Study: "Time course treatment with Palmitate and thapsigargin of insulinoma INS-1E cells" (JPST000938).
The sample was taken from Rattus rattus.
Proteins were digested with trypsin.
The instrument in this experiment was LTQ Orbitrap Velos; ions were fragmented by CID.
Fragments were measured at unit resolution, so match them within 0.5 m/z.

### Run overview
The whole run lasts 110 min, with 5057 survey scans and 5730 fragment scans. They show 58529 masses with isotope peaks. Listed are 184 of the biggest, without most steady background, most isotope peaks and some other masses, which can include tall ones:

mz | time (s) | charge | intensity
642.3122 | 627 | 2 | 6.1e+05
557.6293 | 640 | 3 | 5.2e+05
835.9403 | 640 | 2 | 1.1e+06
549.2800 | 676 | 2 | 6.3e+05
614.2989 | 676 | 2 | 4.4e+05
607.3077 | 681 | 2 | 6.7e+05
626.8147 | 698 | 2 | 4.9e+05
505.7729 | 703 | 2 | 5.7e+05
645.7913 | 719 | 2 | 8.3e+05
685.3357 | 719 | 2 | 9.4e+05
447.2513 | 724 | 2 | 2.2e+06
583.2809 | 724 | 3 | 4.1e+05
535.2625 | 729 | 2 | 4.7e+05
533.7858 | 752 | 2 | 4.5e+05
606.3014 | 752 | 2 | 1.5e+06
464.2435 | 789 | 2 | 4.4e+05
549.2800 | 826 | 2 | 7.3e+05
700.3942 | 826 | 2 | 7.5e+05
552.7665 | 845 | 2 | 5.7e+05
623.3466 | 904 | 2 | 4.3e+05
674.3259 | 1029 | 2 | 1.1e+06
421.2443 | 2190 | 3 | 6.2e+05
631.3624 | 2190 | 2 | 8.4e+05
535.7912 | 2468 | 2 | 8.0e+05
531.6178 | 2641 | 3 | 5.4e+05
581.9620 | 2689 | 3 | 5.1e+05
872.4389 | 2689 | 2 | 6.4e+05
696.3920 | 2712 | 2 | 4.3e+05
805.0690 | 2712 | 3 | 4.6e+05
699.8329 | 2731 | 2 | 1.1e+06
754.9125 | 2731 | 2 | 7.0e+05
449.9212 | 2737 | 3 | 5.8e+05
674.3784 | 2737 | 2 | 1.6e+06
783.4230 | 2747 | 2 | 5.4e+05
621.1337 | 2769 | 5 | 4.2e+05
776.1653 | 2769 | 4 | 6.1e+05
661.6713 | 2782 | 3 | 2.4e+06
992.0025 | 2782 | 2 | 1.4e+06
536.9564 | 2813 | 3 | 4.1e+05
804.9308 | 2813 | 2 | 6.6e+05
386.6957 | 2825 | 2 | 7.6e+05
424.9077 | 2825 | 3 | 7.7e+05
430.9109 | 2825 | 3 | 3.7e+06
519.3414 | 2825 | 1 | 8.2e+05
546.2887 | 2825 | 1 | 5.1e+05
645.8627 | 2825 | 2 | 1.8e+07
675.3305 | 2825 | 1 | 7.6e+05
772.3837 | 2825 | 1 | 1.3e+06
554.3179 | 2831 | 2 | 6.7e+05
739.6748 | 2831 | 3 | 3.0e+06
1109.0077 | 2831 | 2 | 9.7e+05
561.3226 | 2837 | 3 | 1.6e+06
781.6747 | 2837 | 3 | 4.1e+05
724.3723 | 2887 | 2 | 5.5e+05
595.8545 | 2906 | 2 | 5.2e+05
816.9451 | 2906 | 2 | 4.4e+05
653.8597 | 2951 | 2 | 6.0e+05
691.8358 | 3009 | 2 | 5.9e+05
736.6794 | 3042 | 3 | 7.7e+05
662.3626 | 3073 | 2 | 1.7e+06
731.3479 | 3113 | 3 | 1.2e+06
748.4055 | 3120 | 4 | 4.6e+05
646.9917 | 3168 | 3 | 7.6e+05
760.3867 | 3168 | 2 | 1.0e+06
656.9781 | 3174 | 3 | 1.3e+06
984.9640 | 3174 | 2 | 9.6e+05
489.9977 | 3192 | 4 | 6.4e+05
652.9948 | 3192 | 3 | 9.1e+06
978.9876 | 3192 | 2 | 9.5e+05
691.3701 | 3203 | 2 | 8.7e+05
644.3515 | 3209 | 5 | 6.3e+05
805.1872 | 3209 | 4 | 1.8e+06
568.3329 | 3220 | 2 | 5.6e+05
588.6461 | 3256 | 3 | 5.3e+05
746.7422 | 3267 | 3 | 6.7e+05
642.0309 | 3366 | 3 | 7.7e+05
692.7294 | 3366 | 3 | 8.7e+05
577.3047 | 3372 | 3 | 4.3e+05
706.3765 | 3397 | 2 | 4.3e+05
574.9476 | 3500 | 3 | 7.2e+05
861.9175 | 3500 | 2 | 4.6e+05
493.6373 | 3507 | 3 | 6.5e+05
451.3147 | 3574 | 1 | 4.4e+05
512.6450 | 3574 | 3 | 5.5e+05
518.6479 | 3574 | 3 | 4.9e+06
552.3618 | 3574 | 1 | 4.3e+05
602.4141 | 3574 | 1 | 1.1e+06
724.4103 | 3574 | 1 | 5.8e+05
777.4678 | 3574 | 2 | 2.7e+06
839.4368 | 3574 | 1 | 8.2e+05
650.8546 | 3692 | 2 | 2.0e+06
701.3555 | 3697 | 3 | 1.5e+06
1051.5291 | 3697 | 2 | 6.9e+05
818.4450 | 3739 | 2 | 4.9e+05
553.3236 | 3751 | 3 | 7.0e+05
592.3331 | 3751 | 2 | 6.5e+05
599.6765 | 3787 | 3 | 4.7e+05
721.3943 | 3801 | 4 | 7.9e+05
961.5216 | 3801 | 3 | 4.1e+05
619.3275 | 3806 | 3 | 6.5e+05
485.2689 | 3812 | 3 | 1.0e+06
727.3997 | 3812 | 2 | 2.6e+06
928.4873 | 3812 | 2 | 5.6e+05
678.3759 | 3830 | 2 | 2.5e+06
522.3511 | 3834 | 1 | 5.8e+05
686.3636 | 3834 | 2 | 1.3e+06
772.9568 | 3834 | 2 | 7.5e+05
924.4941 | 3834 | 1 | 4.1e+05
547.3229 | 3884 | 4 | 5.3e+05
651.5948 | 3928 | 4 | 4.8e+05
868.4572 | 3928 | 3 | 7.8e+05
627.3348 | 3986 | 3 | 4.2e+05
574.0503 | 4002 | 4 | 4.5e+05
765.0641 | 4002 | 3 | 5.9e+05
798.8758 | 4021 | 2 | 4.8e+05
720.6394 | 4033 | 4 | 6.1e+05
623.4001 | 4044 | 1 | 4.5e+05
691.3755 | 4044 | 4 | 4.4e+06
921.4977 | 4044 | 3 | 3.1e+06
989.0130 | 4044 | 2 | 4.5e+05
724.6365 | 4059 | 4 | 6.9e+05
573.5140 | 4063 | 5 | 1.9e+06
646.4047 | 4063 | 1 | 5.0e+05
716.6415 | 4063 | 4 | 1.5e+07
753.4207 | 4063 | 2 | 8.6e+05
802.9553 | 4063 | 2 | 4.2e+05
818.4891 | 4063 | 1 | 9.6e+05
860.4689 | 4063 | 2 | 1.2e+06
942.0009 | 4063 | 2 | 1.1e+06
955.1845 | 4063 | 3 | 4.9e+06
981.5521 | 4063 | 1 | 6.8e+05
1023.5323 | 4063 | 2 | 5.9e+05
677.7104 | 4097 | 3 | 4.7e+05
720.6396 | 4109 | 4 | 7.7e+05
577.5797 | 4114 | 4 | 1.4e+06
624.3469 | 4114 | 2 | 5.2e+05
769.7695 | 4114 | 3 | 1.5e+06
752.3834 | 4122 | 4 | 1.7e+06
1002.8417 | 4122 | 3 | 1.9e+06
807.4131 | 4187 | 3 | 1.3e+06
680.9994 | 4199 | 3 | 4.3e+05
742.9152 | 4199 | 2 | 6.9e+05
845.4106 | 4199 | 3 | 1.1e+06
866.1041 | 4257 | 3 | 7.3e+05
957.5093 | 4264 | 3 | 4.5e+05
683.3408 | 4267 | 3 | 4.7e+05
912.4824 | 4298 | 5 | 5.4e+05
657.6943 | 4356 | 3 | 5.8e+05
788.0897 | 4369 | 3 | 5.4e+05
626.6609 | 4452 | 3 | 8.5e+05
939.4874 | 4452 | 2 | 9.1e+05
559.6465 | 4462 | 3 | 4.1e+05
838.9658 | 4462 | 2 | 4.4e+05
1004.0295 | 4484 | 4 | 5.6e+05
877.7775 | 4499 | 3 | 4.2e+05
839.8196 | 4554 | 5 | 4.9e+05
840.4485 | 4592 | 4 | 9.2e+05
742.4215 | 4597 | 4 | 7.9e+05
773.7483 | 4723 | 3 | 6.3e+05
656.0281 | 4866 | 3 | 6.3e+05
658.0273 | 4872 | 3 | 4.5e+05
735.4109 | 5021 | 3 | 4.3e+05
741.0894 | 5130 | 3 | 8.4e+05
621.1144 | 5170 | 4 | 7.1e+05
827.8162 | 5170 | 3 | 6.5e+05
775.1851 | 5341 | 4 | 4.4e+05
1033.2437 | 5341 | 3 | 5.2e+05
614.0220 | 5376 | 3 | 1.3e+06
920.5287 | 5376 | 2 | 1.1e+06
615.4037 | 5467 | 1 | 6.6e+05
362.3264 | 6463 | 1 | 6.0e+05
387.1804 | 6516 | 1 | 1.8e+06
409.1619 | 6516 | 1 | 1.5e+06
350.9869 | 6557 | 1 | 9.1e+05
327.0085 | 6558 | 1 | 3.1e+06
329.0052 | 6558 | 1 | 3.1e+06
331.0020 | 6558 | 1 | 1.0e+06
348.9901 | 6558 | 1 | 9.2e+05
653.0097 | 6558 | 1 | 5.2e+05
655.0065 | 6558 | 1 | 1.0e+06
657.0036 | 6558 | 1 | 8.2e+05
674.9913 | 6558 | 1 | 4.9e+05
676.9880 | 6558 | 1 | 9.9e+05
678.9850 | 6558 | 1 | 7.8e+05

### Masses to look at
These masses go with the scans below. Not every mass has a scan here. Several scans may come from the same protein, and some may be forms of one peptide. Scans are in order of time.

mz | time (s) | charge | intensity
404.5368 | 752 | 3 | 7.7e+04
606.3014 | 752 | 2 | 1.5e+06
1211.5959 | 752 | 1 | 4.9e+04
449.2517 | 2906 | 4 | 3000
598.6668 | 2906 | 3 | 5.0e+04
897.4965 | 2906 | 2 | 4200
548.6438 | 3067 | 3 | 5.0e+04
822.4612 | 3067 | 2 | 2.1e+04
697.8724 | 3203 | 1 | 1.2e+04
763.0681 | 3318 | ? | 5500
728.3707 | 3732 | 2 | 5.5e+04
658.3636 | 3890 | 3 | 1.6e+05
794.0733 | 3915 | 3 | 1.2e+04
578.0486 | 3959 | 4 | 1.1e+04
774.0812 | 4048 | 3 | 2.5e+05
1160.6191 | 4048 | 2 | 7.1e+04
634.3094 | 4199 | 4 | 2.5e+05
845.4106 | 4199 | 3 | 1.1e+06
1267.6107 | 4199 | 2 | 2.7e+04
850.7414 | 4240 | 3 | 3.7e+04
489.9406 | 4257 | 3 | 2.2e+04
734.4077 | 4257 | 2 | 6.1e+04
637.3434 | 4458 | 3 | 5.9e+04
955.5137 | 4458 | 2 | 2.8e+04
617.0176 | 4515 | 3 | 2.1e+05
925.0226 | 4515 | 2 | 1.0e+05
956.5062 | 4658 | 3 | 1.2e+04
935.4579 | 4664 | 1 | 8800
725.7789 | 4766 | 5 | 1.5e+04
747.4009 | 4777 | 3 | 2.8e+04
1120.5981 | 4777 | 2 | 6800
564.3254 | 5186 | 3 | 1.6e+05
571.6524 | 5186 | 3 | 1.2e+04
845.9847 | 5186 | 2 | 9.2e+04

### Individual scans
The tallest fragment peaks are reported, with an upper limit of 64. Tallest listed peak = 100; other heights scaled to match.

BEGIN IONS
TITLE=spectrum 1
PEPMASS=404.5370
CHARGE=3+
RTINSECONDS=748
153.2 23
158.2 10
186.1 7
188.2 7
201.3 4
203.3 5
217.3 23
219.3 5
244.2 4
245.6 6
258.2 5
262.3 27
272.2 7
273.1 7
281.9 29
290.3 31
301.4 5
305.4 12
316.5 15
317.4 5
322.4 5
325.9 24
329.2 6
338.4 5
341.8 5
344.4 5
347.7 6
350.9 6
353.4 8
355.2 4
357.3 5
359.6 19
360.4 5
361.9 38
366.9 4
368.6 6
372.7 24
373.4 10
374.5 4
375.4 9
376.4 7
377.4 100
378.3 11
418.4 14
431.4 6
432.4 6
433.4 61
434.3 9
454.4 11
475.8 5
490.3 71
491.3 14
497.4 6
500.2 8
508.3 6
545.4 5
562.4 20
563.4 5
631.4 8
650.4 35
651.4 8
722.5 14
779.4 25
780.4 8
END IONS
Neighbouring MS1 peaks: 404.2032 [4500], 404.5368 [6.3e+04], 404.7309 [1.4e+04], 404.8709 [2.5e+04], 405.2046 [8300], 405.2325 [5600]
Peak labels:
262.3	y(2) +SR
377.4	y(3) +D
490.3	y(4) +L
650.4	y(5) +C[+57.0215]
325.9	y(5)^2+
779.4	y(6) +E
433.4	b(1) +[+304.2054]-Q
562.4	b(2) +E
722.5	b(3) +C[+57.0215]
361.9	b(3)^2+
418.4	b(4)^2+ +L
158.2	y(1)-NH3
244.2	y(2)-H2O
545.4	b(2)-NH3
378.3	y(3) 13C
434.3	b(1) 13C
491.3	y(4) 13C
563.4	b(2) 13C
651.4	y(5) 13C
780.4	y(6) 13C
Match: [+304.2054]-QEC[+57.0215]LDSR
Posterior probability: 98%
Alternatives: none close

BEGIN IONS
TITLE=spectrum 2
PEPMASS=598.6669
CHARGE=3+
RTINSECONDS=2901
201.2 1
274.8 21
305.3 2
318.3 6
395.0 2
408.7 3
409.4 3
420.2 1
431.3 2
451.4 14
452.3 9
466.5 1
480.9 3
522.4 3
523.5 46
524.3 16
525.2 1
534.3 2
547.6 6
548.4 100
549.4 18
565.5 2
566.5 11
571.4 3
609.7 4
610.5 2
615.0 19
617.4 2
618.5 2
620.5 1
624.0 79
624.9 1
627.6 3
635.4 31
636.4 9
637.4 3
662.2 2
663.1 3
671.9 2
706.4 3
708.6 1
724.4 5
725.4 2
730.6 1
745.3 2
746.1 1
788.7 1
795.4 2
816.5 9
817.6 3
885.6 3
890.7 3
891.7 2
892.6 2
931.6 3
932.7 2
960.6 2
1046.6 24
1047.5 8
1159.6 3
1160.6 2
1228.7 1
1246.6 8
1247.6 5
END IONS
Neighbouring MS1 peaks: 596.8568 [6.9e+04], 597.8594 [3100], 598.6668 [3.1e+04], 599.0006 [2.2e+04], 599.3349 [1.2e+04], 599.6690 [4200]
Peak labels:
451.4	y(1) +K[+304.2054]
548.4	y(2) +P
274.8	y(2)^2+
635.4	y(3) +S
318.3	y(3)^2+
816.5	b(5)
408.7	b(5)^2+
931.6	b(6) +D
1046.6	b(7) +D
1159.6	b(8) +L
1246.6	b(9) +S
624.0	b(9)^2+
480.9	y(6)-H2O^2+
627.6	y(9)-H2O^2+
663.1	y(10)-H2O^2+
571.4	b(8)-H2O^2+
615.0	b(9)-H2O^2+
523.5	b(2) or b(7)^2+
549.4	y(2) 13C
817.6	b(5) 13C
932.7	b(6) 13C
1047.5	b(7) 13C
1160.6	b(8) 13C
1247.6	b(9) 13C
Match: [+304.2054]-M[+15.9949]APPVDDLSPK[+304.2054]
Posterior probability: 99%
Alternatives: none close

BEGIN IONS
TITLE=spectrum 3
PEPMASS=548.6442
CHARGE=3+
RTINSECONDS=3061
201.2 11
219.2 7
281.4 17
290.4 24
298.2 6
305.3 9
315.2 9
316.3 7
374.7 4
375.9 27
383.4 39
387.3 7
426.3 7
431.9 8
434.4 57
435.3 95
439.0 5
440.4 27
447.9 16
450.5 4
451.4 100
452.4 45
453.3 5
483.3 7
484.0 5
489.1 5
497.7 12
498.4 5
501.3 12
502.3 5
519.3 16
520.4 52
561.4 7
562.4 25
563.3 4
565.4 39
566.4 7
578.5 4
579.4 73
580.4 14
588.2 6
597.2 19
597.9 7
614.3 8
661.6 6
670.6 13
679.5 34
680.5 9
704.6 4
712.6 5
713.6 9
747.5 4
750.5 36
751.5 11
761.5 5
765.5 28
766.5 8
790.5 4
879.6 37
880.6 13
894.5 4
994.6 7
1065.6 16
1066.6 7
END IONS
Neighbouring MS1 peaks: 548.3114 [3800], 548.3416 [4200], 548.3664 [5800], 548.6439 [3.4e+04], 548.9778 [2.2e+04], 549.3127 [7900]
Peak labels:
451.4	y(1) +K[+304.2054]
579.4	y(2) +Q
290.4	y(2)^2+
765.5	y(4) +N[+0.9840]A
383.4	y(4)^2+
894.5	y(5) +E
447.9	y(5)^2+
483.3	y(6)^2+ +A
565.4	b(2) +[+304.2054]-FL
679.5	b(3) +N
750.5	b(4) +A
375.9	b(4)^2+
879.6	b(5) +E
440.4	b(5)^2+
994.6	b(6) +N[+0.9840]
497.7	b(6)^2+
1065.6	b(7) +A
434.4	y(1)-NH3
561.4	y(2)-H2O
562.4	y(2)-NH3
597.2	y(8)^2+ or b(8)^2+
563.3	y(2)-NH3 13C
566.4	b(2) 13C
580.4	y(2) 13C
680.5	b(3) 13C
751.5	b(4) 13C
766.5	y(4) 13C
880.6	b(5) 13C
1066.6	b(7) 13C
Match: [+304.2054]-FLNAEN[+0.9840]AQK[+304.2054]
Posterior probability: 90%
Alternatives: [+304.2054]-FINAEN[+0.9840]AQK[+304.2054] [5%]

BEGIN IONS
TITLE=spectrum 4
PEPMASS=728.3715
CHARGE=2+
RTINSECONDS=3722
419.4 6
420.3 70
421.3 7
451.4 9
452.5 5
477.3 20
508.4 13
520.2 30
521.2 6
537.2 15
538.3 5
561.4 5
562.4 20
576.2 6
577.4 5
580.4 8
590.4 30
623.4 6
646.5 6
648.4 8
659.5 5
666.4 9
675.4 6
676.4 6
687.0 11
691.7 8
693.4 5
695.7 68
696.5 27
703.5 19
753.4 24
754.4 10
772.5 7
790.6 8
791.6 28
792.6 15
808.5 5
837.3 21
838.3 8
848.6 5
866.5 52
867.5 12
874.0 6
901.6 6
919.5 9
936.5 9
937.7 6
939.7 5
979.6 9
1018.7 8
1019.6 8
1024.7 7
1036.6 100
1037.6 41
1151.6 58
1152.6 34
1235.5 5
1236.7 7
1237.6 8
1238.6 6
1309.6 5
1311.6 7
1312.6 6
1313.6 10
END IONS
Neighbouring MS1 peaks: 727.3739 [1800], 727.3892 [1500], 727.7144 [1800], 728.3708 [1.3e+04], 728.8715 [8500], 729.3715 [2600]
Peak labels:
537.2	y(4)
666.4	y(5) +E
753.4	y(6) +S
866.5	y(7) +L
979.6	y(8) +I
1036.6	y(9) +G
420.3	b(1) +[+304.2054]-D
477.3	b(2) +G
590.4	b(3) +I
703.5	b(4) +L
790.6	b(5) +S
919.5	b(6) +E
520.2	y(4)-NH3
648.4	y(5)-H2O
1019.6	y(9)-NH3
772.5	b(5)-H2O
901.6	b(6)-H2O
562.4	a(3)
675.4	a(4)
421.3	b(1) 13C
521.2	y(4)-NH3 13C
538.3	y(4) 13C
754.4	y(6) 13C
867.5	y(7) 13C
1037.6	y(9) 13C
Match: [+304.2054]-DGILSEW[+31.9898]SGR
Posterior probability: 85%
Alternatives: something else [15%]

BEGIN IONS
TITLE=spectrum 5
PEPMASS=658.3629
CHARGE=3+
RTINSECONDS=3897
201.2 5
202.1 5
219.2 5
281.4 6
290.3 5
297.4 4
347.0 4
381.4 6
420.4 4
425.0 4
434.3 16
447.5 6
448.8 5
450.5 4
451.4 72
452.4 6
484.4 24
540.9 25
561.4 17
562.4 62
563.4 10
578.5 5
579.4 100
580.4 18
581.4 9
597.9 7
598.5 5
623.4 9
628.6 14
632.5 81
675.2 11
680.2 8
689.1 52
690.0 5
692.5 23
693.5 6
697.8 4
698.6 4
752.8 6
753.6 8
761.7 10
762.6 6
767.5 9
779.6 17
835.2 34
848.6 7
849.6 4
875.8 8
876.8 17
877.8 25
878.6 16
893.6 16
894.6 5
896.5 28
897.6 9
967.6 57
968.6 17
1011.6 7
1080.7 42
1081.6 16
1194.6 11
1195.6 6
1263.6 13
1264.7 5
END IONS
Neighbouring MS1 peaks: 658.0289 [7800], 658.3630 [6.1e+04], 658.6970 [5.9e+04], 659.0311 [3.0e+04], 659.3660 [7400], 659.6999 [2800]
Peak labels:
451.4	y(1) +K[+304.2054]
579.4	y(2) +Q
290.3	y(2)^2+
692.5	y(3) +L
347.0	y(3)^2+
779.6	y(4) +S
893.6	y(5) +N
447.5	y(5)^2+
434.3	b(1) +[+304.2054]-E
767.5	b(4) +FGE
896.5	b(5) +E
967.6	b(6) +A
484.4	b(6)^2+
1080.7	b(7) +L
540.9	b(7)^2+
1194.6	b(8) +N
597.9	b(8)^2+
561.4	y(2)-H2O
562.4	y(2)-NH3
1263.6	b(9)-H2O
632.5	b(9)-H2O^2+
689.1	b(10)-H2O^2+
452.4	y(1) 13C
580.4	y(2) 13C
693.5	y(3) 13C
894.6	y(5) 13C
897.6	b(5) 13C
968.6	b(6) 13C
1081.6	b(7) 13C
1195.6	b(8) 13C
Match: [+304.2054]-EFGEEALNSLQK[+304.2054]
Posterior probability: 99%
Alternatives: none close

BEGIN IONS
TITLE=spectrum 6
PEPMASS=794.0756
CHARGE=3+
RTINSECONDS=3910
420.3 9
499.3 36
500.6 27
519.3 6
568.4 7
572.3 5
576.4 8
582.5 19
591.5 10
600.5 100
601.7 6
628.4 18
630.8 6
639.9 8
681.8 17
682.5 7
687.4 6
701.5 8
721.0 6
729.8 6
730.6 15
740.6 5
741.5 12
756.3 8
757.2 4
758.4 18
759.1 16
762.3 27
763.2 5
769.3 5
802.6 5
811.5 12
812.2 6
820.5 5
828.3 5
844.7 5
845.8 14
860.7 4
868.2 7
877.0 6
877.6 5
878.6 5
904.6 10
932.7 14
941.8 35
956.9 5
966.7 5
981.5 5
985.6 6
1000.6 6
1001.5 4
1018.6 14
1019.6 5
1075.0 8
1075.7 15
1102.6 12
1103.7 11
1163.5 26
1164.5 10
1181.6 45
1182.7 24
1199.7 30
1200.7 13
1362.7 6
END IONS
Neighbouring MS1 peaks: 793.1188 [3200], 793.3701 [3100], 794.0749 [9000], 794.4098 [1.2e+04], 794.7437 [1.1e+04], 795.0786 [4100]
Peak labels:
499.3	y(5)
628.4	y(6) +E
741.5	y(7) +L
904.6	y(8) +Y
1102.6	y(10) +PT
1199.7	y(11) +P
600.5	y(11)^2+
1362.7	y(12) +Y
681.8	y(12)^2+
420.3	b(1) +[+304.2054]-D
519.3	b(2) +V
576.4	b(3) +G
1181.6	b(8)
639.9	b(9)^2+ +P
820.5	b(12)^2+ +PTY
877.0	b(13)^2+ +L
941.8	b(14)^2+ +E
1075.0	b(17)^2+ +PGI
1000.6	b(7)-H2O
1163.5	b(8)-H2O
630.8	b(9)-H2O^2+
811.5	b(12)-H2O^2+
932.7	b(14)-H2O^2+
591.5	y(11)-H2O^2+ or b(8)^2+
1018.6	b(7) or b(16)^2+
1001.5	b(7)-H2O 13C
1164.5	b(8)-H2O 13C
1182.7	b(8) 13C
1200.7	y(11) 13C
Match: [+304.2054]-DVGPTPM[+15.9949]YPPTYLEPGIGR
Posterior probability: 99%
Alternatives: none close

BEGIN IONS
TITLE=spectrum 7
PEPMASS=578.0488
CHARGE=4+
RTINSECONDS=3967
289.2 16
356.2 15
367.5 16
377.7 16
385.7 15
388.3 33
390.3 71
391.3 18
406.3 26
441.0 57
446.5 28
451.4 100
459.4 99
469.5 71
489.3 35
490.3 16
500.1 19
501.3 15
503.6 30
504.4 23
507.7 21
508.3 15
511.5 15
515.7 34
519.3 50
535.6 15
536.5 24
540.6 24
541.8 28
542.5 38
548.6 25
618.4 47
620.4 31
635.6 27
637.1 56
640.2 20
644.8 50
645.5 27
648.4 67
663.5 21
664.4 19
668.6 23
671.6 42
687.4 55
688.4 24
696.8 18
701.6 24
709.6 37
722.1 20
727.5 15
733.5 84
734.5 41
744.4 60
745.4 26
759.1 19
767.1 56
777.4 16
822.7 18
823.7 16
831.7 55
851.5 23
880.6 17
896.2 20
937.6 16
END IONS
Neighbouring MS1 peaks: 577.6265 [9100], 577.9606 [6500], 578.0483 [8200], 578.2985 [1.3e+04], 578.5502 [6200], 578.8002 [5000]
Peak labels:
459.4	y(4)^2+
644.8	y(7)^2+ +EEL
709.6	y(8)^2+ +E
767.1	y(9)^2+ +D
831.7	y(10)^2+ +E
896.2	y(11)^2+ +E
406.3	b(1) +[+304.2054]-T
519.3	b(2) +L
648.4	b(3) +E
777.4	b(4) +E
511.5	b(6)^2+ +DE
696.8	b(9)^2+ +EEL
620.4	a(3)
Match: [+304.2054]-TLEEDEEELFK[+304.2054]M[+31.9898]R
Posterior probability: 90%
Alternatives: none close

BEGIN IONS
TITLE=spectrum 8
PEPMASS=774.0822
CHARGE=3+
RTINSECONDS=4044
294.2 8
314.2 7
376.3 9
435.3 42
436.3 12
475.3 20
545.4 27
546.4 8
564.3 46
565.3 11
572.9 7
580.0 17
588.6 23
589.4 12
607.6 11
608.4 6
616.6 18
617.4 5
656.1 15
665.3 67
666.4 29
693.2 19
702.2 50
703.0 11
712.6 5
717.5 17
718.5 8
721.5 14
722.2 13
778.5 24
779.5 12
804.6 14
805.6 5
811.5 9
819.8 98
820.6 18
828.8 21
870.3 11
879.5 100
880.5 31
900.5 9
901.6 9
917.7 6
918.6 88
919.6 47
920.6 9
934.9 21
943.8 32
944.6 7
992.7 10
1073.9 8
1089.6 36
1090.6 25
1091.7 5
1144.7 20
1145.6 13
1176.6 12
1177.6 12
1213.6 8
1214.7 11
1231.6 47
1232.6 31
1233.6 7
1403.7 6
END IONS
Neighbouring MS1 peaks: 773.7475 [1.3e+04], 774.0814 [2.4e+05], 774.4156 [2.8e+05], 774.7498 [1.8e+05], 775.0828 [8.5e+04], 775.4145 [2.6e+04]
Peak labels:
435.3	y(3) +PYR
564.3	y(4) +E
665.3	y(5) +T
778.5	y(6) +I
879.5	y(7) +T
1089.6	y(9) +PI
545.4	y(9)^2+
1176.6	y(10) +S
702.2	y(12)^2+ +PE
376.3	b(1) +[+304.2054]-A
475.3	b(2) +V
717.5	b(4) +LE
804.6	b(5) +S
918.6	b(6) +N
1144.7	b(8) +PE
572.9	b(8)^2+
1231.6	b(9) +S
616.6	b(9)^2+
721.5	b(11)^2+ +PI
828.8	b(13)^2+ +TI
943.8	b(15)^2+ +TE
1073.9	b(17)^2+ +PY
580.0	y(10)-H2O^2+
900.5	b(6)-H2O
1213.6	b(9)-H2O
1214.7	b(9)-NH3
607.6	b(9)-H2O^2+
656.1	b(10)-H2O^2+
712.6	b(11)-H2O^2+
819.8	b(13)-H2O^2+
588.6	b(3) or y(10)^2+
436.3	y(3) 13C
565.3	y(4) 13C
666.4	y(5) 13C
718.5	b(4) 13C
779.5	y(6) 13C
805.6	b(5) 13C
880.5	y(7) 13C
919.6	b(6) 13C
1090.6	y(9) 13C
1145.6	b(8) 13C
1232.6	b(9) 13C
Match: [+304.2054]-AVLESNPESPITITEPYR
Posterior probability: 99%
Alternatives: none close

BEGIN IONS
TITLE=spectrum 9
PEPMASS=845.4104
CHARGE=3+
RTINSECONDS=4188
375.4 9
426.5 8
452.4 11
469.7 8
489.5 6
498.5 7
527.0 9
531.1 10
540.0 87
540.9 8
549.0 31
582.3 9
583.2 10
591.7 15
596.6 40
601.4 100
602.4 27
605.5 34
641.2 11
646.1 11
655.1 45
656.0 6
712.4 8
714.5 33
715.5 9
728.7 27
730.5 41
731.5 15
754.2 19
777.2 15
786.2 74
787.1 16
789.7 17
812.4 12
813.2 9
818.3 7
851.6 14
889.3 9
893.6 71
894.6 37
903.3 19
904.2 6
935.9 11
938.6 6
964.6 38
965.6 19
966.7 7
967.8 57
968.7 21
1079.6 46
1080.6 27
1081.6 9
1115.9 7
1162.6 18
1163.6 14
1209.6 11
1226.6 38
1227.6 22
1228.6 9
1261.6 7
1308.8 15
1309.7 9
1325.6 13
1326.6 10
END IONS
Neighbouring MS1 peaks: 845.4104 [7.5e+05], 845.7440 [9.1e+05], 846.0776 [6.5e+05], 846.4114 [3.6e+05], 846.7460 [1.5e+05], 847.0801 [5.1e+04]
Peak labels:
375.4	y(3) +ISR
601.4	y(5) +PE
730.5	y(6) +E
893.6	y(7) +Y
964.6	y(8) +A
1079.6	y(9) +D
1226.6	y(10) +M[+15.9949]
1325.6	y(11) +V
452.4	b(1) +[+304.2054]-F
714.5	b(3) +FD
851.6	b(4) +H
426.5	b(4)^2+
938.6	b(5) +S
498.5	b(6)^2+ +G
549.0	b(7)^2+ +T
605.5	b(8)^2+ +L
1308.8	b(9) +V
655.1	b(9)^2+
728.7	b(10)^2+ +M[+15.9949]
786.2	b(11)^2+ +D
903.3	b(13)^2+ +AY
967.8	b(14)^2+ +E
712.4	y(6)-H2O
777.2	b(11)-H2O^2+
646.1	b(9)-H2O^2+ or y(17)^3+
1209.6	b(8) or y(10)-NH3
602.4	y(5) 13C
715.5	b(3) 13C
731.5	y(6) 13C
894.6	y(7) 13C
965.6	y(8) 13C
1227.6	y(10) 13C
1309.7	b(9) 13C
1326.6	y(11) 13C
Match: [+304.2054]-FFDHSGTLVM[+15.9949]DAYEPEISR
Posterior probability: 99%
Alternatives: none close

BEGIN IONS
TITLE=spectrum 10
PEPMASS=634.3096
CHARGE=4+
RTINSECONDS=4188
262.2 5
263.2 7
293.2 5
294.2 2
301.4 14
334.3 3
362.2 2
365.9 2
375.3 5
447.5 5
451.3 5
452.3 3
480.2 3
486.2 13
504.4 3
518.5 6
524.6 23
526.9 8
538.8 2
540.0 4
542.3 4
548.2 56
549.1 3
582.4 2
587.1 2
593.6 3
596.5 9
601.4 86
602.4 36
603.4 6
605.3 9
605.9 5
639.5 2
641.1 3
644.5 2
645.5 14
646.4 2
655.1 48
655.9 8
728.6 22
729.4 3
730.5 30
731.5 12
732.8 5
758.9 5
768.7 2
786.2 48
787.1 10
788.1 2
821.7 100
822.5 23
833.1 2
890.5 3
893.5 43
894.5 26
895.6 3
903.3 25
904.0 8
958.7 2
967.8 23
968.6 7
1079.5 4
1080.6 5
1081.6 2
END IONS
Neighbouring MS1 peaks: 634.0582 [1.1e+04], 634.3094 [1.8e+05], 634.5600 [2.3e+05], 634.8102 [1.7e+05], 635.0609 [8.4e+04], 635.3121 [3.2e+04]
The same neutral mass as scan 9, in a different charge state and at about the same time. The peaks in common include scan 9's b(11)^2+, b(13)^2+, b(14)^2+, y(3), y(5), y(6), y(7) and y(9).
Peak labels:
262.2	y(2) +SR
375.3	y(3) +I
504.4	y(4) +E
601.4	y(5) +P
301.4	y(5)^2+
730.5	y(6) +E
893.5	y(7) +Y
447.5	y(7)^2+
1079.5	y(9) +DA
655.1	b(9)^2+
728.6	b(10)^2+ +M[+15.9949]
786.2	b(11)^2+ +D
821.7	b(12)^2+ +A
903.3	b(13)^2+ +Y
967.8	b(14)^2+ +E
1080.6	b(16)^2+ +PE
602.4	y(5) 13C
731.5	y(6) 13C
894.5	y(7) 13C
Match: [+304.2054]-FFDHSGTLVM[+15.9949]DAYEPEISR
Posterior probability: 99%
Alternatives: none close

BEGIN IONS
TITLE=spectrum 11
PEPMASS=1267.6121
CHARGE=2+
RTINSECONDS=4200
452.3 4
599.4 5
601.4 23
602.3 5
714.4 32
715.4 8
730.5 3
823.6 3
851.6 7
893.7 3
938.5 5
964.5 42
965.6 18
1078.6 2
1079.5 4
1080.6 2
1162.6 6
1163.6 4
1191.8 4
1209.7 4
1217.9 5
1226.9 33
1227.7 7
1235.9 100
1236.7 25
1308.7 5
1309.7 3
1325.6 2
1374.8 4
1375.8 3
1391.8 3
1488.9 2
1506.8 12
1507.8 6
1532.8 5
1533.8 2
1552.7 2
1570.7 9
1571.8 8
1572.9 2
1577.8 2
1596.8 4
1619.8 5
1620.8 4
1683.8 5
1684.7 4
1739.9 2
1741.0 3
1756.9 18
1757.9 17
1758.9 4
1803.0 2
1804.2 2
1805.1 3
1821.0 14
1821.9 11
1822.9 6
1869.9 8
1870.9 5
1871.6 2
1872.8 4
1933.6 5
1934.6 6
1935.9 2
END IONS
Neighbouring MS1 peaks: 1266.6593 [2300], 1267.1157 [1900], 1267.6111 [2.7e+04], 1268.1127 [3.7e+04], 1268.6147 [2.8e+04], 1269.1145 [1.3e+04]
Same neutral mass as scan 9, in a different charge state and at about the same time. Shared peaks include that scan's b(4), b(5), b(9), y(5), y(6), y(8), y(9) and y(11).
Peak labels:
601.4	y(5)
730.5	y(6) +E
964.5	y(8) +AY
1079.5	y(9) +D
1325.6	y(11) +VM[+15.9949]
1596.8	y(14) +GTL
1683.8	y(15) +S
1821.0	y(16) +H
1935.9	y(17) +D
452.3	b(1) +[+304.2054]-F
599.4	b(2) +F
714.4	b(3) +D
851.6	b(4) +H
938.5	b(5) +S
1209.7	b(8) +GTL
1308.7	b(9) +V
1570.7	b(11) +M[+15.9949]D
1803.0	y(16)-H2O
1078.6	b(7)-H2O
1191.8	b(8)-H2O
1552.7	b(11)-H2O
823.6	a(4)
602.3	y(5) 13C
715.4	b(3) 13C
965.6	y(8) 13C
1080.6	y(9) 13C
1309.7	b(9) 13C
1571.8	b(11) 13C
1684.7	y(15) 13C
1821.9	y(16) 13C
Match: [+304.2054]-FFDHSGTLVM[+15.9949]DAYEPEISR
Posterior probability: 99%
Alternatives: none close

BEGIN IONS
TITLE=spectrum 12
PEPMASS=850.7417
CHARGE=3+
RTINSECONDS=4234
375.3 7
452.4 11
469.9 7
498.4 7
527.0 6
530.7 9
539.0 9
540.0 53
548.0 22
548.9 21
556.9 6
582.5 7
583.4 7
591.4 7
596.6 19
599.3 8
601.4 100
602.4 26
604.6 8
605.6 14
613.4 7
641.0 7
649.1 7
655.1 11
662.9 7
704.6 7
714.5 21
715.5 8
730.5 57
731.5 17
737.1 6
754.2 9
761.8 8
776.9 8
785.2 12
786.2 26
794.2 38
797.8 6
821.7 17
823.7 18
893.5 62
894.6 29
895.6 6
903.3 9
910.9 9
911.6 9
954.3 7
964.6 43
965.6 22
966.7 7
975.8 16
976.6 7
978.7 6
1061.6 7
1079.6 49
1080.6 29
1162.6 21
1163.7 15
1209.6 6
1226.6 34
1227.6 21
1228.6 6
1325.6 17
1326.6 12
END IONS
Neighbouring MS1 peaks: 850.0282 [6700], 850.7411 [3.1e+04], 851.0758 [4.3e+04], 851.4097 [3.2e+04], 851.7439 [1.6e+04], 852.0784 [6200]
Peak labels:
375.3	y(3) +ISR
601.4	y(5) +PE
730.5	y(6) +E
893.5	y(7) +Y
964.6	y(8) +A
1079.6	y(9) +D
1226.6	y(10) +M[+15.9949]
1325.6	y(11) +V
452.4	b(1) +[+304.2054]-F
714.5	b(3) +FD
556.9	b(7)^2+
794.2	b(11)^2+
975.8	b(14)^2+ +AYE
1061.6	y(9)-H2O
1209.6	y(10)-NH3
785.2	b(11)-H2O^2+
602.4	y(5) 13C
715.5	b(3) 13C
731.5	y(6) 13C
894.6	y(7) 13C
965.6	y(8) 13C
1080.6	y(9) 13C
1227.6	y(10) 13C
1326.6	y(11) 13C
Match: [+304.2054]-FFDH[+15.9949]SGTLVM[+15.9949]DAYEPEISR
Posterior probability: 35%
Alternatives: something else [65%]

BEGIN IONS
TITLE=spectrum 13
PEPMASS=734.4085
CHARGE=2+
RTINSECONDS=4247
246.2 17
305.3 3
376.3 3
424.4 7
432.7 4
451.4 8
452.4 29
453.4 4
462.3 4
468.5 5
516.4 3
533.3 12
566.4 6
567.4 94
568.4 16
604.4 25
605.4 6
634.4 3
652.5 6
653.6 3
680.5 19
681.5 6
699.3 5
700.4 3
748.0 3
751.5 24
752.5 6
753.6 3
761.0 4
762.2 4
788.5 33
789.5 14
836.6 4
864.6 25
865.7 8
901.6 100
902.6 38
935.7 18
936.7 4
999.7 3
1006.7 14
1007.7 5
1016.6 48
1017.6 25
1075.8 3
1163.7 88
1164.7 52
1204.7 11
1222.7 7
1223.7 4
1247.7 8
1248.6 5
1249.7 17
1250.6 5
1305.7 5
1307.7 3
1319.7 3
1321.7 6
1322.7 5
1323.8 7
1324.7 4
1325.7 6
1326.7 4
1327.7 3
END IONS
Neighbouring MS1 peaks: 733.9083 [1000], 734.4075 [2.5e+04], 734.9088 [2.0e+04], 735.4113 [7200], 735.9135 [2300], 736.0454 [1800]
Peak labels:
246.2	y(2) +AR
462.3	y(4) +SE
533.3	y(5) +A
604.4	y(6) +A
788.5	y(8) +AL
901.6	y(9) +L
451.4	y(9)^2+
1016.6	y(10) +D
452.4	b(1) +[+304.2054]-F
567.4	b(2) +D
680.5	b(3) +L
751.5	b(4) +A
864.6	b(5) +L
935.7	b(6) +A
1006.7	b(7) +A
1222.7	b(9) +SE
516.4	y(5)-NH3
999.7	y(10)-NH3
1075.8	b(8)-H2O
1204.7	b(9)-H2O
424.4	a(1)
652.5	a(3)
836.6	a(5)
453.4	b(1) 13C
568.4	b(2) 13C
605.4	y(6) 13C
681.5	b(3) 13C
752.5	b(4) 13C
789.5	y(8) 13C
865.7	b(5) 13C
902.6	y(9) 13C
936.7	b(6) 13C
1007.7	b(7) 13C
1017.6	y(10) 13C
1223.7	b(9) 13C
Match: [+304.2054]-FDLALAASEAR
Posterior probability: 99%
Alternatives: none close

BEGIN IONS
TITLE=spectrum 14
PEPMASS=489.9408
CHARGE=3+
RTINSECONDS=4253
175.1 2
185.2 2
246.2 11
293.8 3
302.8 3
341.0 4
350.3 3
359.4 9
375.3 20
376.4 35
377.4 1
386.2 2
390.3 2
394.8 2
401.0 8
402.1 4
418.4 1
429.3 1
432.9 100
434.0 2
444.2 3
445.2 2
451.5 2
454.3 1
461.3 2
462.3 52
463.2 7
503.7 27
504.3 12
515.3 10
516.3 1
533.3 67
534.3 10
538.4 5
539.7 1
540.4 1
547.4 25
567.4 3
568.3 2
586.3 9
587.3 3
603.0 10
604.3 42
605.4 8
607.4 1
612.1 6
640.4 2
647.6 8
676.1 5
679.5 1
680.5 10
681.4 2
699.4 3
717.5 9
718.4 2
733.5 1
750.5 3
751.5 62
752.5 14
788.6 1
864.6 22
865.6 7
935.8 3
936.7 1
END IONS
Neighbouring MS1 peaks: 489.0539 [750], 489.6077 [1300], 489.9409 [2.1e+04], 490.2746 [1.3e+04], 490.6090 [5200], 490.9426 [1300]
Same neutral mass as scan 13, in a different charge state and at about the same time. Recurring here: scan 13's b(3), b(4), b(5), b(6), y(2), y(4), y(5) and y(6).
Peak labels:
246.2	y(2) +AR
375.3	y(3) +E
462.3	y(4) +S
533.3	y(5) +A
604.3	y(6) +A
302.8	y(6)^2+
717.5	y(7) +L
359.4	y(7)^2+
567.4	b(2) +[+304.2054]-FD
680.5	b(3) +L
751.5	b(4) +A
376.4	b(4)^2+
864.6	b(5) +L
432.9	b(5)^2+
935.8	b(6) +A
503.7	b(7)^2+ +A
547.4	b(8)^2+ +S
612.1	b(9)^2+ +E
647.6	b(10)^2+ +A
444.2	y(4)-H2O
515.3	y(5)-H2O
586.3	y(6)-H2O
293.8	y(6)-H2O^2+
699.4	y(7)-H2O
350.3	y(7)-H2O^2+
538.4	b(8)-H2O^2+
603.0	b(9)-H2O^2+
463.2	y(4) 13C
516.3	y(5)-H2O 13C
534.3	y(5) 13C
568.3	b(2) 13C
605.4	y(6) 13C
681.4	b(3) 13C
718.4	y(7) 13C
752.5	b(4) 13C
865.6	b(5) 13C
936.7	b(6) 13C
Match: [+304.2054]-FDLALAASEAR
Posterior probability: 99%
Alternatives: none close

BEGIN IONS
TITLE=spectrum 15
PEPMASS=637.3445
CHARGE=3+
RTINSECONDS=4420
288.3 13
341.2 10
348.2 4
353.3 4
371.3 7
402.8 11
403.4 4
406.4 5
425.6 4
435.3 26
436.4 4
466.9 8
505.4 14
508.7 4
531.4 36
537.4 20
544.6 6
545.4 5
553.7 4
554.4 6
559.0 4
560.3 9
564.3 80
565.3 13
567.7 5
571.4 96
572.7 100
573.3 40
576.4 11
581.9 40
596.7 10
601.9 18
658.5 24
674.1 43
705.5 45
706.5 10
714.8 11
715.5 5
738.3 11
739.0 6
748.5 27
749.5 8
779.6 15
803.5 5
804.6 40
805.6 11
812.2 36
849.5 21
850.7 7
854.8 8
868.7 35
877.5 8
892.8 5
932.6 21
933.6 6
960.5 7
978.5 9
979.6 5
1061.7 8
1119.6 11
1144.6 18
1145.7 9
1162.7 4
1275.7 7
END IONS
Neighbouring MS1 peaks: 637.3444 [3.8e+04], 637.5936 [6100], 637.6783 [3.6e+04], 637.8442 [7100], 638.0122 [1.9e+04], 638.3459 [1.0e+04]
Peak labels:
288.3	y(2) +IR
435.3	y(3) +M[+15.9949]
564.3	y(4) +E
748.5	y(6) +LA
849.5	y(7) +T
425.6	y(7)^2+
978.5	y(8) +E
406.4	b(1) +[+304.2054]-T
505.4	b(2) +V
576.4	b(3) +A
705.5	b(4) +E
804.6	b(5) +V
402.8	b(5)^2+
932.6	b(6) +Q
1061.7	b(7) +E
531.4	b(7)^2+
1162.7	b(8) +T
581.9	b(8)^2+
1275.7	b(9) +L
674.1	b(10)^2+ +A
738.3	b(11)^2+ +E
812.2	b(12)^2+ +M[+15.9949]
868.7	b(13)^2+ +I
960.5	y(8)-H2O
1144.6	b(8)-H2O
436.4	y(3) 13C
565.3	y(4) 13C
706.5	b(4) 13C
749.5	y(6) 13C
805.6	b(5) 13C
850.7	y(7) 13C
933.6	b(6) 13C
979.6	y(8) 13C
1145.7	b(8)-H2O 13C
Match: [+304.2054]-TVAEVQETLAEM[+15.9949]IR
Posterior probability: 99%
Alternatives: none close

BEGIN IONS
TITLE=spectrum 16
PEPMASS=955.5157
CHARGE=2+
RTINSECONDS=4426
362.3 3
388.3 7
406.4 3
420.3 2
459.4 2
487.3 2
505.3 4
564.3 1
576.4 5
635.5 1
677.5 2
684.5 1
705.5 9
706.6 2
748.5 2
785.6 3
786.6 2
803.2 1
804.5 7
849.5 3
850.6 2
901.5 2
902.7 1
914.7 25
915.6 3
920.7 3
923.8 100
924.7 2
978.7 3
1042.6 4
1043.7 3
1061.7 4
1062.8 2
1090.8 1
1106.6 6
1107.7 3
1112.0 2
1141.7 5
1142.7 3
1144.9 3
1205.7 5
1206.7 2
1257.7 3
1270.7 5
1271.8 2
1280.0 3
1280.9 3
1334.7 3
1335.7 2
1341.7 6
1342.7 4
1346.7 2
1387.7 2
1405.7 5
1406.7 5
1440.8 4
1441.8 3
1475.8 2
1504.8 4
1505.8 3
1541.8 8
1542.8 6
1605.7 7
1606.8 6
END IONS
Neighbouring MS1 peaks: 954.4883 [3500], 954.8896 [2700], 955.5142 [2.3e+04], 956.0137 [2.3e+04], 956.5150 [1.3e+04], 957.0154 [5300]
The same neutral mass as scan 15, in a different charge state and at about the same time. Shared peaks include scan 15's b(3), b(4), b(5), b(7), y(4), y(6), y(7) and y(8).
Peak labels:
564.3	y(4)
748.5	y(6) +LA
849.5	y(7) +T
978.7	y(8) +E
1106.6	y(9) +Q
1205.7	y(10) +V
1334.7	y(11) +E
1405.7	y(12) +A
1504.8	y(13) +V
406.4	b(1) +[+304.2054]-T
505.3	b(2) +V
576.4	b(3) +A
705.5	b(4) +E
804.5	b(5) +V
1061.7	b(7) +QE
1346.7	b(10) +TLA
1475.8	b(11) +E
487.3	b(2)-H2O
914.7	b(6)-H2O
1257.7	b(9)-H2O
706.6	b(4) 13C
1062.8	b(7) 13C
1107.7	y(9) 13C
1206.7	y(10) 13C
1335.7	y(11) 13C
1406.7	y(12) 13C
1505.8	y(13) 13C
Match: [+304.2054]-TVAEVQETLAEM[+15.9949]IR
Posterior probability: 99%
Alternatives: none close

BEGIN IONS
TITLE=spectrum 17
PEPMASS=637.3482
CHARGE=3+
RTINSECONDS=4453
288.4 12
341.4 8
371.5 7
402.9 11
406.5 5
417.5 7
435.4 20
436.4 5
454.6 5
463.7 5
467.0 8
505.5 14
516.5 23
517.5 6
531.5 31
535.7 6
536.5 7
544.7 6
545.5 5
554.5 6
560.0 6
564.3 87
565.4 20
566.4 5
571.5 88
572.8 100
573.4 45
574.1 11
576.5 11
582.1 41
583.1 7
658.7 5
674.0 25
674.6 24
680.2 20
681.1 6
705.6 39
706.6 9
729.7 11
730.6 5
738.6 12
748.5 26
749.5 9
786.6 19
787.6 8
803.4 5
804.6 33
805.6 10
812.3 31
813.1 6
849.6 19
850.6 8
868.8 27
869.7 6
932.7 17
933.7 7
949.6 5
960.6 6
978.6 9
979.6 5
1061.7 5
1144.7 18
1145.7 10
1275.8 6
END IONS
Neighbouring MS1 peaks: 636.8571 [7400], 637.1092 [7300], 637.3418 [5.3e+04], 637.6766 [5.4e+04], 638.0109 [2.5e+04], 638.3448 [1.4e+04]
The same neutral mass as scan 16, in a different charge state and at about the same time. The peaks in common include scan 16's b(3), b(4), b(5), b(7), y(4), y(6), y(7) and y(8).
Peak labels:
288.4	y(2) +IR
435.4	y(3) +M[+15.9949]
564.3	y(4) +E
748.5	y(6) +LA
849.6	y(7) +T
978.6	y(8) +E
406.5	b(1) +[+304.2054]-T
505.5	b(2) +V
576.5	b(3) +A
705.6	b(4) +E
804.6	b(5) +V
402.9	b(5)^2+
932.7	b(6) +Q
1061.7	b(7) +E
531.5	b(7)^2+
582.1	b(8)^2+ +T
1275.8	b(9) +L
674.0	b(10)^2+ +A
738.6	b(11)^2+ +E
812.3	b(12)^2+ +M[+15.9949]
868.8	b(13)^2+ +I
960.6	y(8)-H2O
786.6	b(5)-H2O
1144.7	b(8)-H2O
729.7	b(11)-H2O^2+
436.4	y(3) 13C
565.4	y(4) 13C
706.6	b(4) 13C
749.5	y(6) 13C
787.6	b(5)-H2O 13C
805.6	b(5) 13C
850.6	y(7) 13C
933.7	b(6) 13C
979.6	y(8) 13C
1145.7	b(8)-H2O 13C
Match: [+304.2054]-TVAEVQETLAEM[+15.9949]IR
Posterior probability: 90%
Alternatives: none close

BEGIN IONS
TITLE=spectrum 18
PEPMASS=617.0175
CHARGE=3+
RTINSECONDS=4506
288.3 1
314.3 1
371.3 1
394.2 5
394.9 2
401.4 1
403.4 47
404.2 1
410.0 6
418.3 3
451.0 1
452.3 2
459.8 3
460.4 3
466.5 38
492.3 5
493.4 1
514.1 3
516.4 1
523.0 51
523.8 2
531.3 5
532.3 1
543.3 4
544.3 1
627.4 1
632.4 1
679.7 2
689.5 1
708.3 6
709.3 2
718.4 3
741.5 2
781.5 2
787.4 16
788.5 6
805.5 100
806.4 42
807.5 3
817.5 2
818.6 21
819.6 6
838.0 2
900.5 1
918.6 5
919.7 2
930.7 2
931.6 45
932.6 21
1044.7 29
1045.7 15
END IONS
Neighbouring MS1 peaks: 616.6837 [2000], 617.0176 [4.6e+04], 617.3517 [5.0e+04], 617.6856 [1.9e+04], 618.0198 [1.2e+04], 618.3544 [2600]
Peak labels:
492.3	y(4)
708.3	y(6) +TD
805.5	y(7) +P
403.4	y(7)^2+
918.6	y(8) +L
459.8	y(8)^2+
418.3	b(1) +[+304.2054]-L
531.3	b(2) +L
818.6	b(5) +TGE
931.6	b(6) +L
466.5	b(6)^2+
1044.7	b(7) +L
523.0	b(7)^2+
838.0	b(13)^2+
787.4	y(7)-H2O
394.2	y(7)-H2O^2+
514.1	b(7)-H2O^2+
493.4	y(4) 13C
532.3	b(2) 13C
709.3	y(6) 13C
788.5	y(7)-H2O 13C
806.4	y(7) 13C
819.6	b(5) 13C
919.7	y(8) 13C
932.6	b(6) 13C
1045.7	b(7) 13C
Match: [+304.2054]-LLTGELLPTDGM[+15.9949]IR
Posterior probability: 99%
Alternatives: none close

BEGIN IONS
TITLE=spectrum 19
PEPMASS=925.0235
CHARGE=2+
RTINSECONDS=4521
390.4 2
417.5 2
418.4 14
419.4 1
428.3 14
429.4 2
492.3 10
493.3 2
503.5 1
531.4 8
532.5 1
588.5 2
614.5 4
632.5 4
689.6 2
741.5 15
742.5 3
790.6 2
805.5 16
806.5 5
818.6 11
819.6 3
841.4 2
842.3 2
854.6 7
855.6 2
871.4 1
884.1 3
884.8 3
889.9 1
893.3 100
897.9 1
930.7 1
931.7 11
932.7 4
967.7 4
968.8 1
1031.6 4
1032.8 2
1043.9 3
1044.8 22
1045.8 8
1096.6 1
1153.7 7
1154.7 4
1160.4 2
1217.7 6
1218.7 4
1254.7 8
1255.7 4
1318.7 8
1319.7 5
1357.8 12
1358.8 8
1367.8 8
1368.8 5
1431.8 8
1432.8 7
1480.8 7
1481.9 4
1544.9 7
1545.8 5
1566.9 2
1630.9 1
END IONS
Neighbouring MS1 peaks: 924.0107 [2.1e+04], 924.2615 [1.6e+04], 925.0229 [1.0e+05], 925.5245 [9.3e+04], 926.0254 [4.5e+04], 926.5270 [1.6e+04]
Same neutral mass as scan 18, at another charge and at about the same time. Shared peaks include scan 18's b(1), b(2), b(5), b(6), b(7), y(4) and y(7).
Peak labels:
492.3	y(4)
805.5	y(7) +PTD
1031.6	y(9) +LL
1217.7	y(11) +GE
1318.7	y(12) +T
1431.8	y(13) +L
418.4	b(1) +[+304.2054]-L
531.4	b(2) +L
632.5	b(3) +T
689.6	b(4) +G
818.6	b(5) +E
931.7	b(6) +L
1044.8	b(7) +L
1357.8	b(10) +PTD
614.5	b(3)-H2O
1544.9	b(12)-NH3
390.4	a(1)
503.5	a(2)
419.4	b(1) 13C
493.3	y(4) 13C
532.5	b(2) 13C
806.5	y(7) 13C
819.6	b(5) 13C
932.7	b(6) 13C
1032.8	y(9) 13C
1045.8	b(7) 13C
1218.7	y(11) 13C
1319.7	y(12) 13C
1358.8	b(10) 13C
1432.8	y(13) 13C
1545.8	b(12)-NH3 13C
Match: [+304.2054]-LLTGELLPTDGM[+15.9949]IR
Posterior probability: 99%
Alternatives: none close

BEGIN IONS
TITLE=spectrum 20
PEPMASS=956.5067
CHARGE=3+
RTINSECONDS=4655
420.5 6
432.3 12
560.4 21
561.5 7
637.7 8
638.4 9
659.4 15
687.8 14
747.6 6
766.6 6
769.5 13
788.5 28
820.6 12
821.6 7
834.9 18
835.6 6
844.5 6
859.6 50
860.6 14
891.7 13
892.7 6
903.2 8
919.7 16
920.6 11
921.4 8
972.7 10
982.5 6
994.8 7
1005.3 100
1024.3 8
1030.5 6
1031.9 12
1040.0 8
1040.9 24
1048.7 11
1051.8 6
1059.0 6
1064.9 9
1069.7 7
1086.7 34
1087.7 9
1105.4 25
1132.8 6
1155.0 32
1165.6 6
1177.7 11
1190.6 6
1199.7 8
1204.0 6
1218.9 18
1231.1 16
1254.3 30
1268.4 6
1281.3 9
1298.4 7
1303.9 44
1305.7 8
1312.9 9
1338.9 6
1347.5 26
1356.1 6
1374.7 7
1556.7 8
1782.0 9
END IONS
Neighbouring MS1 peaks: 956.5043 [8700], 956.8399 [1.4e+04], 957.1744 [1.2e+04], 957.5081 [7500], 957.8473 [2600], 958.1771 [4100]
Peak labels:
432.3	y(4)
560.4	y(5) +Q
659.4	y(6) +V
788.5	y(7) +E
859.6	y(8) +A
972.7	y(9) +I
1086.7	y(10) +N
1199.7	y(11) +L
1312.9	y(12) +L
820.6	b(5)
919.7	b(6) +V
1048.7	b(7) +E
1177.7	b(8) +E
1305.7	b(9) +Q
834.9	b(12)^2+ +SYL
1782.0	b(13) +L
891.7	b(13)^2+
1005.3	b(15)^2+ +NI
1040.9	b(16)^2+ +A
1105.4	b(17)^2+ +E
1155.0	b(18)^2+ +V
1218.9	b(19)^2+ +Q
1254.3	b(20)^2+ +A
1303.9	b(21)^2+ +V
1347.5	b(22)^2+ +S
1069.7	y(10)-NH3
1374.7	b(10)-H2O
769.5	b(11)-H2O^2+
1031.9	b(16)-H2O^2+
561.5	y(5) 13C
821.6	b(5) 13C
860.6	y(8) 13C
920.6	b(6) 13C
1087.7	y(10) 13C
Match: [+304.2054]-SNSQVVEEQSYLLNIAEVQAVSR
Posterior probability: 99%
Alternatives: none close

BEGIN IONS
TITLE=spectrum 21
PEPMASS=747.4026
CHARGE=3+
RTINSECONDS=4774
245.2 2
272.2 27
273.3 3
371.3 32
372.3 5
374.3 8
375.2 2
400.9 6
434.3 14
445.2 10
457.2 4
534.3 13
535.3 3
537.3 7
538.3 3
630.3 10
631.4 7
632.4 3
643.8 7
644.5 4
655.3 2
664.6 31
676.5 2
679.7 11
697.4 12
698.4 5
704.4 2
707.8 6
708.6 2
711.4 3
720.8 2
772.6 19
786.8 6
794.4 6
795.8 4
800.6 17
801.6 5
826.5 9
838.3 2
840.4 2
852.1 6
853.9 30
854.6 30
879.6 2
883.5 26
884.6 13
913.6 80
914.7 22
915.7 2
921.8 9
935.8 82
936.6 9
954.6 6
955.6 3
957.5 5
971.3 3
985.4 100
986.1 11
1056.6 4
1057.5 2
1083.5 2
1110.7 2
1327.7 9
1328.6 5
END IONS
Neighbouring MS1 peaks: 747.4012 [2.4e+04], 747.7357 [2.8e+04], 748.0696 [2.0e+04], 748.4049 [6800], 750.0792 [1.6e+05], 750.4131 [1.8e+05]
Peak labels:
272.2	y(2) +PR
371.3	y(3) +V
534.3	y(4) +Y
697.4	y(5) +Y
826.5	y(6) +E
883.5	y(7) +G
954.6	y(8) +A
1083.5	y(9) +E
1327.7	y(11) +PF
664.6	y(11)^2+
720.8	y(12)^2+ +L
434.3	b(1) +[+304.2054]-E
630.3	b(3) +PV
800.6	b(5) +VA
913.6	b(6) +L
643.8	b(9)^2+ +PFE
679.7	b(10)^2+ +A
772.6	b(12)^2+ +GE
853.9	b(13)^2+ +Y
935.8	b(14)^2+ +Y
985.4	b(15)^2+ +V
372.3	y(3) 13C
535.3	y(4) 13C
698.4	y(5) 13C
801.6	b(5) 13C
884.6	y(7) 13C
914.7	b(6) 13C
955.6	y(8) 13C
1328.6	y(11) 13C
Match: [+304.2054]-EPVVALPFEAGEYYVPR
Posterior probability: 99%
Alternatives: none close

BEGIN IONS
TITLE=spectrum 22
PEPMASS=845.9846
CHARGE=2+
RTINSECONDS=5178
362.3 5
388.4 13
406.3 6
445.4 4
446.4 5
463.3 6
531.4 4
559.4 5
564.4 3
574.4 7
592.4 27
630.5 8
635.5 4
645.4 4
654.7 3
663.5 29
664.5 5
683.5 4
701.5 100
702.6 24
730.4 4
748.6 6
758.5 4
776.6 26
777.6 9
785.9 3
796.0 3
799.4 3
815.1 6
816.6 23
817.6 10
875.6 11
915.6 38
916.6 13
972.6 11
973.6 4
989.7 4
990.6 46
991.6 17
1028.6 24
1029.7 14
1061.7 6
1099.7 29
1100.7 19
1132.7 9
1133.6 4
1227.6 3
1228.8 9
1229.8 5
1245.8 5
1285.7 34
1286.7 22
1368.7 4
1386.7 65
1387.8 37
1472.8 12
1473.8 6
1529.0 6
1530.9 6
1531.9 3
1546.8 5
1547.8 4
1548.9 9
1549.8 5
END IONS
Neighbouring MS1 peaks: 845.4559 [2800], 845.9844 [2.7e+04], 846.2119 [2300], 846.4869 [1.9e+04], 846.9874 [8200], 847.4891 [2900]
Peak labels:
446.4	y(4)
559.4	y(5) +L
630.5	y(6) +A
701.5	y(7) +A
816.6	y(8) +D
915.6	y(9) +V
1028.6	y(10) +I
1099.7	y(11) +A
1228.8	y(12) +E
1285.7	y(13) +G
406.3	b(1) +[+304.2054]-T
463.3	b(2) +G
592.4	b(3) +E
663.5	b(4) +A
776.6	b(5) +I
875.6	b(6) +V
990.6	b(7) +D
1061.7	b(8) +A
1132.7	b(9) +A
1245.8	b(10) +L
683.5	y(7)-H2O
445.4	b(2)-H2O
574.4	b(3)-H2O
645.4	b(4)-H2O
758.5	b(5)-H2O
972.6	b(7)-H2O
564.4	a(3)
635.5	a(4)
748.6	a(5)
664.5	b(4) 13C
702.6	y(7) 13C
777.6	b(5) 13C
817.6	y(8) 13C
916.6	y(9) 13C
991.6	b(7) 13C
1029.7	y(10) 13C
1100.7	y(11) 13C
1133.6	b(9) 13C
1229.8	y(12) 13C
1286.7	y(13) 13C
Match: [+304.2054]-TGEAIVDAALSALR
Posterior probability: 99%
Alternatives: none close

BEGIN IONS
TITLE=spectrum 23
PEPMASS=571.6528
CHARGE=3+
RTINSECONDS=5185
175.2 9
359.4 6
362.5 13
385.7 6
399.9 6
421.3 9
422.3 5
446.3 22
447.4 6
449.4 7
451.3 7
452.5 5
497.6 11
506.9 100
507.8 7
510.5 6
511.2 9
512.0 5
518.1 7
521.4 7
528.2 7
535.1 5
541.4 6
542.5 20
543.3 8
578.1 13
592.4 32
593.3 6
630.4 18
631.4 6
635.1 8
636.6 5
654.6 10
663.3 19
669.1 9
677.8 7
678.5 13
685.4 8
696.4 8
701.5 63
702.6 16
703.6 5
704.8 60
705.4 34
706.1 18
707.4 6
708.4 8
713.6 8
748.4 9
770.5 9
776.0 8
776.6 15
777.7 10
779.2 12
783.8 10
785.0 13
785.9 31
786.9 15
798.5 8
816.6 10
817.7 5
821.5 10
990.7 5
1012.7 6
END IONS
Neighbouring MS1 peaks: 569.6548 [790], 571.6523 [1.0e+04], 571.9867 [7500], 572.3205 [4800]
Peak labels: -
Match: no confident match

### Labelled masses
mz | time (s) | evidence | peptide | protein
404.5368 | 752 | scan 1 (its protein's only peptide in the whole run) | [+304.2054]-QEC[+57.0215]LDSR | Psma1 (rests on one peptide)
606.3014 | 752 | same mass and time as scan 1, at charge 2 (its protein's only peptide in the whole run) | [+304.2054]-QEC[+57.0215]LDSR | Psma1 (rests on one peptide)
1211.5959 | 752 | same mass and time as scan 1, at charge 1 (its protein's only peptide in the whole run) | [+304.2054]-QEC[+57.0215]LDSR | Psma1 (rests on one peptide)
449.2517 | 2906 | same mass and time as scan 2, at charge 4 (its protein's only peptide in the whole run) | [+304.2054]-M[+15.9949]APPVDDLSPK[+304.2054] | Phf3 (rests on one peptide)
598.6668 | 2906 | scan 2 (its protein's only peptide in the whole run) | [+304.2054]-M[+15.9949]APPVDDLSPK[+304.2054] | Phf3 (rests on one peptide)
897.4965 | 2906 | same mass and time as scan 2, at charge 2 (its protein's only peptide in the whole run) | [+304.2054]-M[+15.9949]APPVDDLSPK[+304.2054] | Phf3 (rests on one peptide)
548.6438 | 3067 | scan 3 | [+304.2054]-FLNAEN[+0.9840]AQK[+304.2054] | Ranbp1
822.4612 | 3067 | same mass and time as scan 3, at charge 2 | [+304.2054]-FLNAEN[+0.9840]AQK[+304.2054] | Ranbp1
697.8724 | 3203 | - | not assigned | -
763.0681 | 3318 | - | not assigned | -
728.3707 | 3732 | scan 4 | [+304.2054]-DGILSEW[+31.9898]SGR | Fam91a1
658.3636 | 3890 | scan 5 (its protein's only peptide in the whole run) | [+304.2054]-EFGEEALNSLQK[+304.2054] | Nudt9 (rests on one peptide)
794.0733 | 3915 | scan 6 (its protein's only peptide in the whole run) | [+304.2054]-DVGPTPM[+15.9949]YPPTYLEPGIGR | Ldb1 (rests on one peptide)
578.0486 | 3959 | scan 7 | [+304.2054]-TLEEDEEELFK[+304.2054]M[+31.9898]R | Ranbp1
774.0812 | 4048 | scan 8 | [+304.2054]-AVLESNPESPITITEPYR | Gemin5
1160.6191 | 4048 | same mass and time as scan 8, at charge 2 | [+304.2054]-AVLESNPESPITITEPYR | Gemin5
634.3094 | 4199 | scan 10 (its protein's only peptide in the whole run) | [+304.2054]-FFDHSGTLVM[+15.9949]DAYEPEISR | Spcs2 (rests on one peptide)
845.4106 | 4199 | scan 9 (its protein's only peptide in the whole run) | [+304.2054]-FFDHSGTLVM[+15.9949]DAYEPEISR | Spcs2 (rests on one peptide)
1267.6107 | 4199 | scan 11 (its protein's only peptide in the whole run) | [+304.2054]-FFDHSGTLVM[+15.9949]DAYEPEISR | Spcs2 (rests on one peptide)
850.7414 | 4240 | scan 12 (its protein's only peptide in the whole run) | [+304.2054]-FFDH[+15.9949]SGTLVM[+15.9949]DAYEPEISR (only a guess) | Spcs2, if the peptide is right (rests on one peptide)
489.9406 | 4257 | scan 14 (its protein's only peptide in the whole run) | [+304.2054]-FDLALAASEAR | Ctr9 (rests on one peptide)
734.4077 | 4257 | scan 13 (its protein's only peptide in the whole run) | [+304.2054]-FDLALAASEAR | Ctr9 (rests on one peptide)
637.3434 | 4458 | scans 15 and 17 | [+304.2054]-TVAEVQETLAEM[+15.9949]IR | Gemin5
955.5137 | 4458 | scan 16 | [+304.2054]-TVAEVQETLAEM[+15.9949]IR | Gemin5
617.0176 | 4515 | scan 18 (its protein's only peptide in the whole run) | [+304.2054]-LLTGELLPTDGM[+15.9949]IR | Abcf2 (rests on one peptide)
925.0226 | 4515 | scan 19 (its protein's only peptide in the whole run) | [+304.2054]-LLTGELLPTDGM[+15.9949]IR | Abcf2 (rests on one peptide)
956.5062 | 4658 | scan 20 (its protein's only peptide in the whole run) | [+304.2054]-SNSQVVEEQSYLLNIAEVQAVSR | Trim32 (rests on one peptide)
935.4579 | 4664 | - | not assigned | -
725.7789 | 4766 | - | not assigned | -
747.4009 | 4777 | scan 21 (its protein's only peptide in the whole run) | [+304.2054]-EPVVALPFEAGEYYVPR | Bex2 (rests on one peptide)
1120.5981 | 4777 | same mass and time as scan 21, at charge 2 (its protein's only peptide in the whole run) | [+304.2054]-EPVVALPFEAGEYYVPR | Bex2 (rests on one peptide)
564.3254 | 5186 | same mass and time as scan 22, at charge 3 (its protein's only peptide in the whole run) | [+304.2054]-TGEAIVDAALSALR | Pdia6 (rests on one peptide)
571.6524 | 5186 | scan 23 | not assigned | -
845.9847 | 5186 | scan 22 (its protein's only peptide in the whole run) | [+304.2054]-TGEAIVDAALSALR | Pdia6 (rests on one peptide)

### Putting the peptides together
- Scans 3 and 7: 2 peptides of RAN binding protein 1 (Ranbp1, D4A2G9, Rattus norvegicus). These scans cover residues 56-68 and 158-166 of its 219 residues.
- Scans 8, 15, 16 and 17: 2 peptides of Gem-associated protein 5 (Gemin5, D3ZGD0, Rattus norvegicus). These scans cover residues 616-633 and 1363-1376 of its 1498 residues.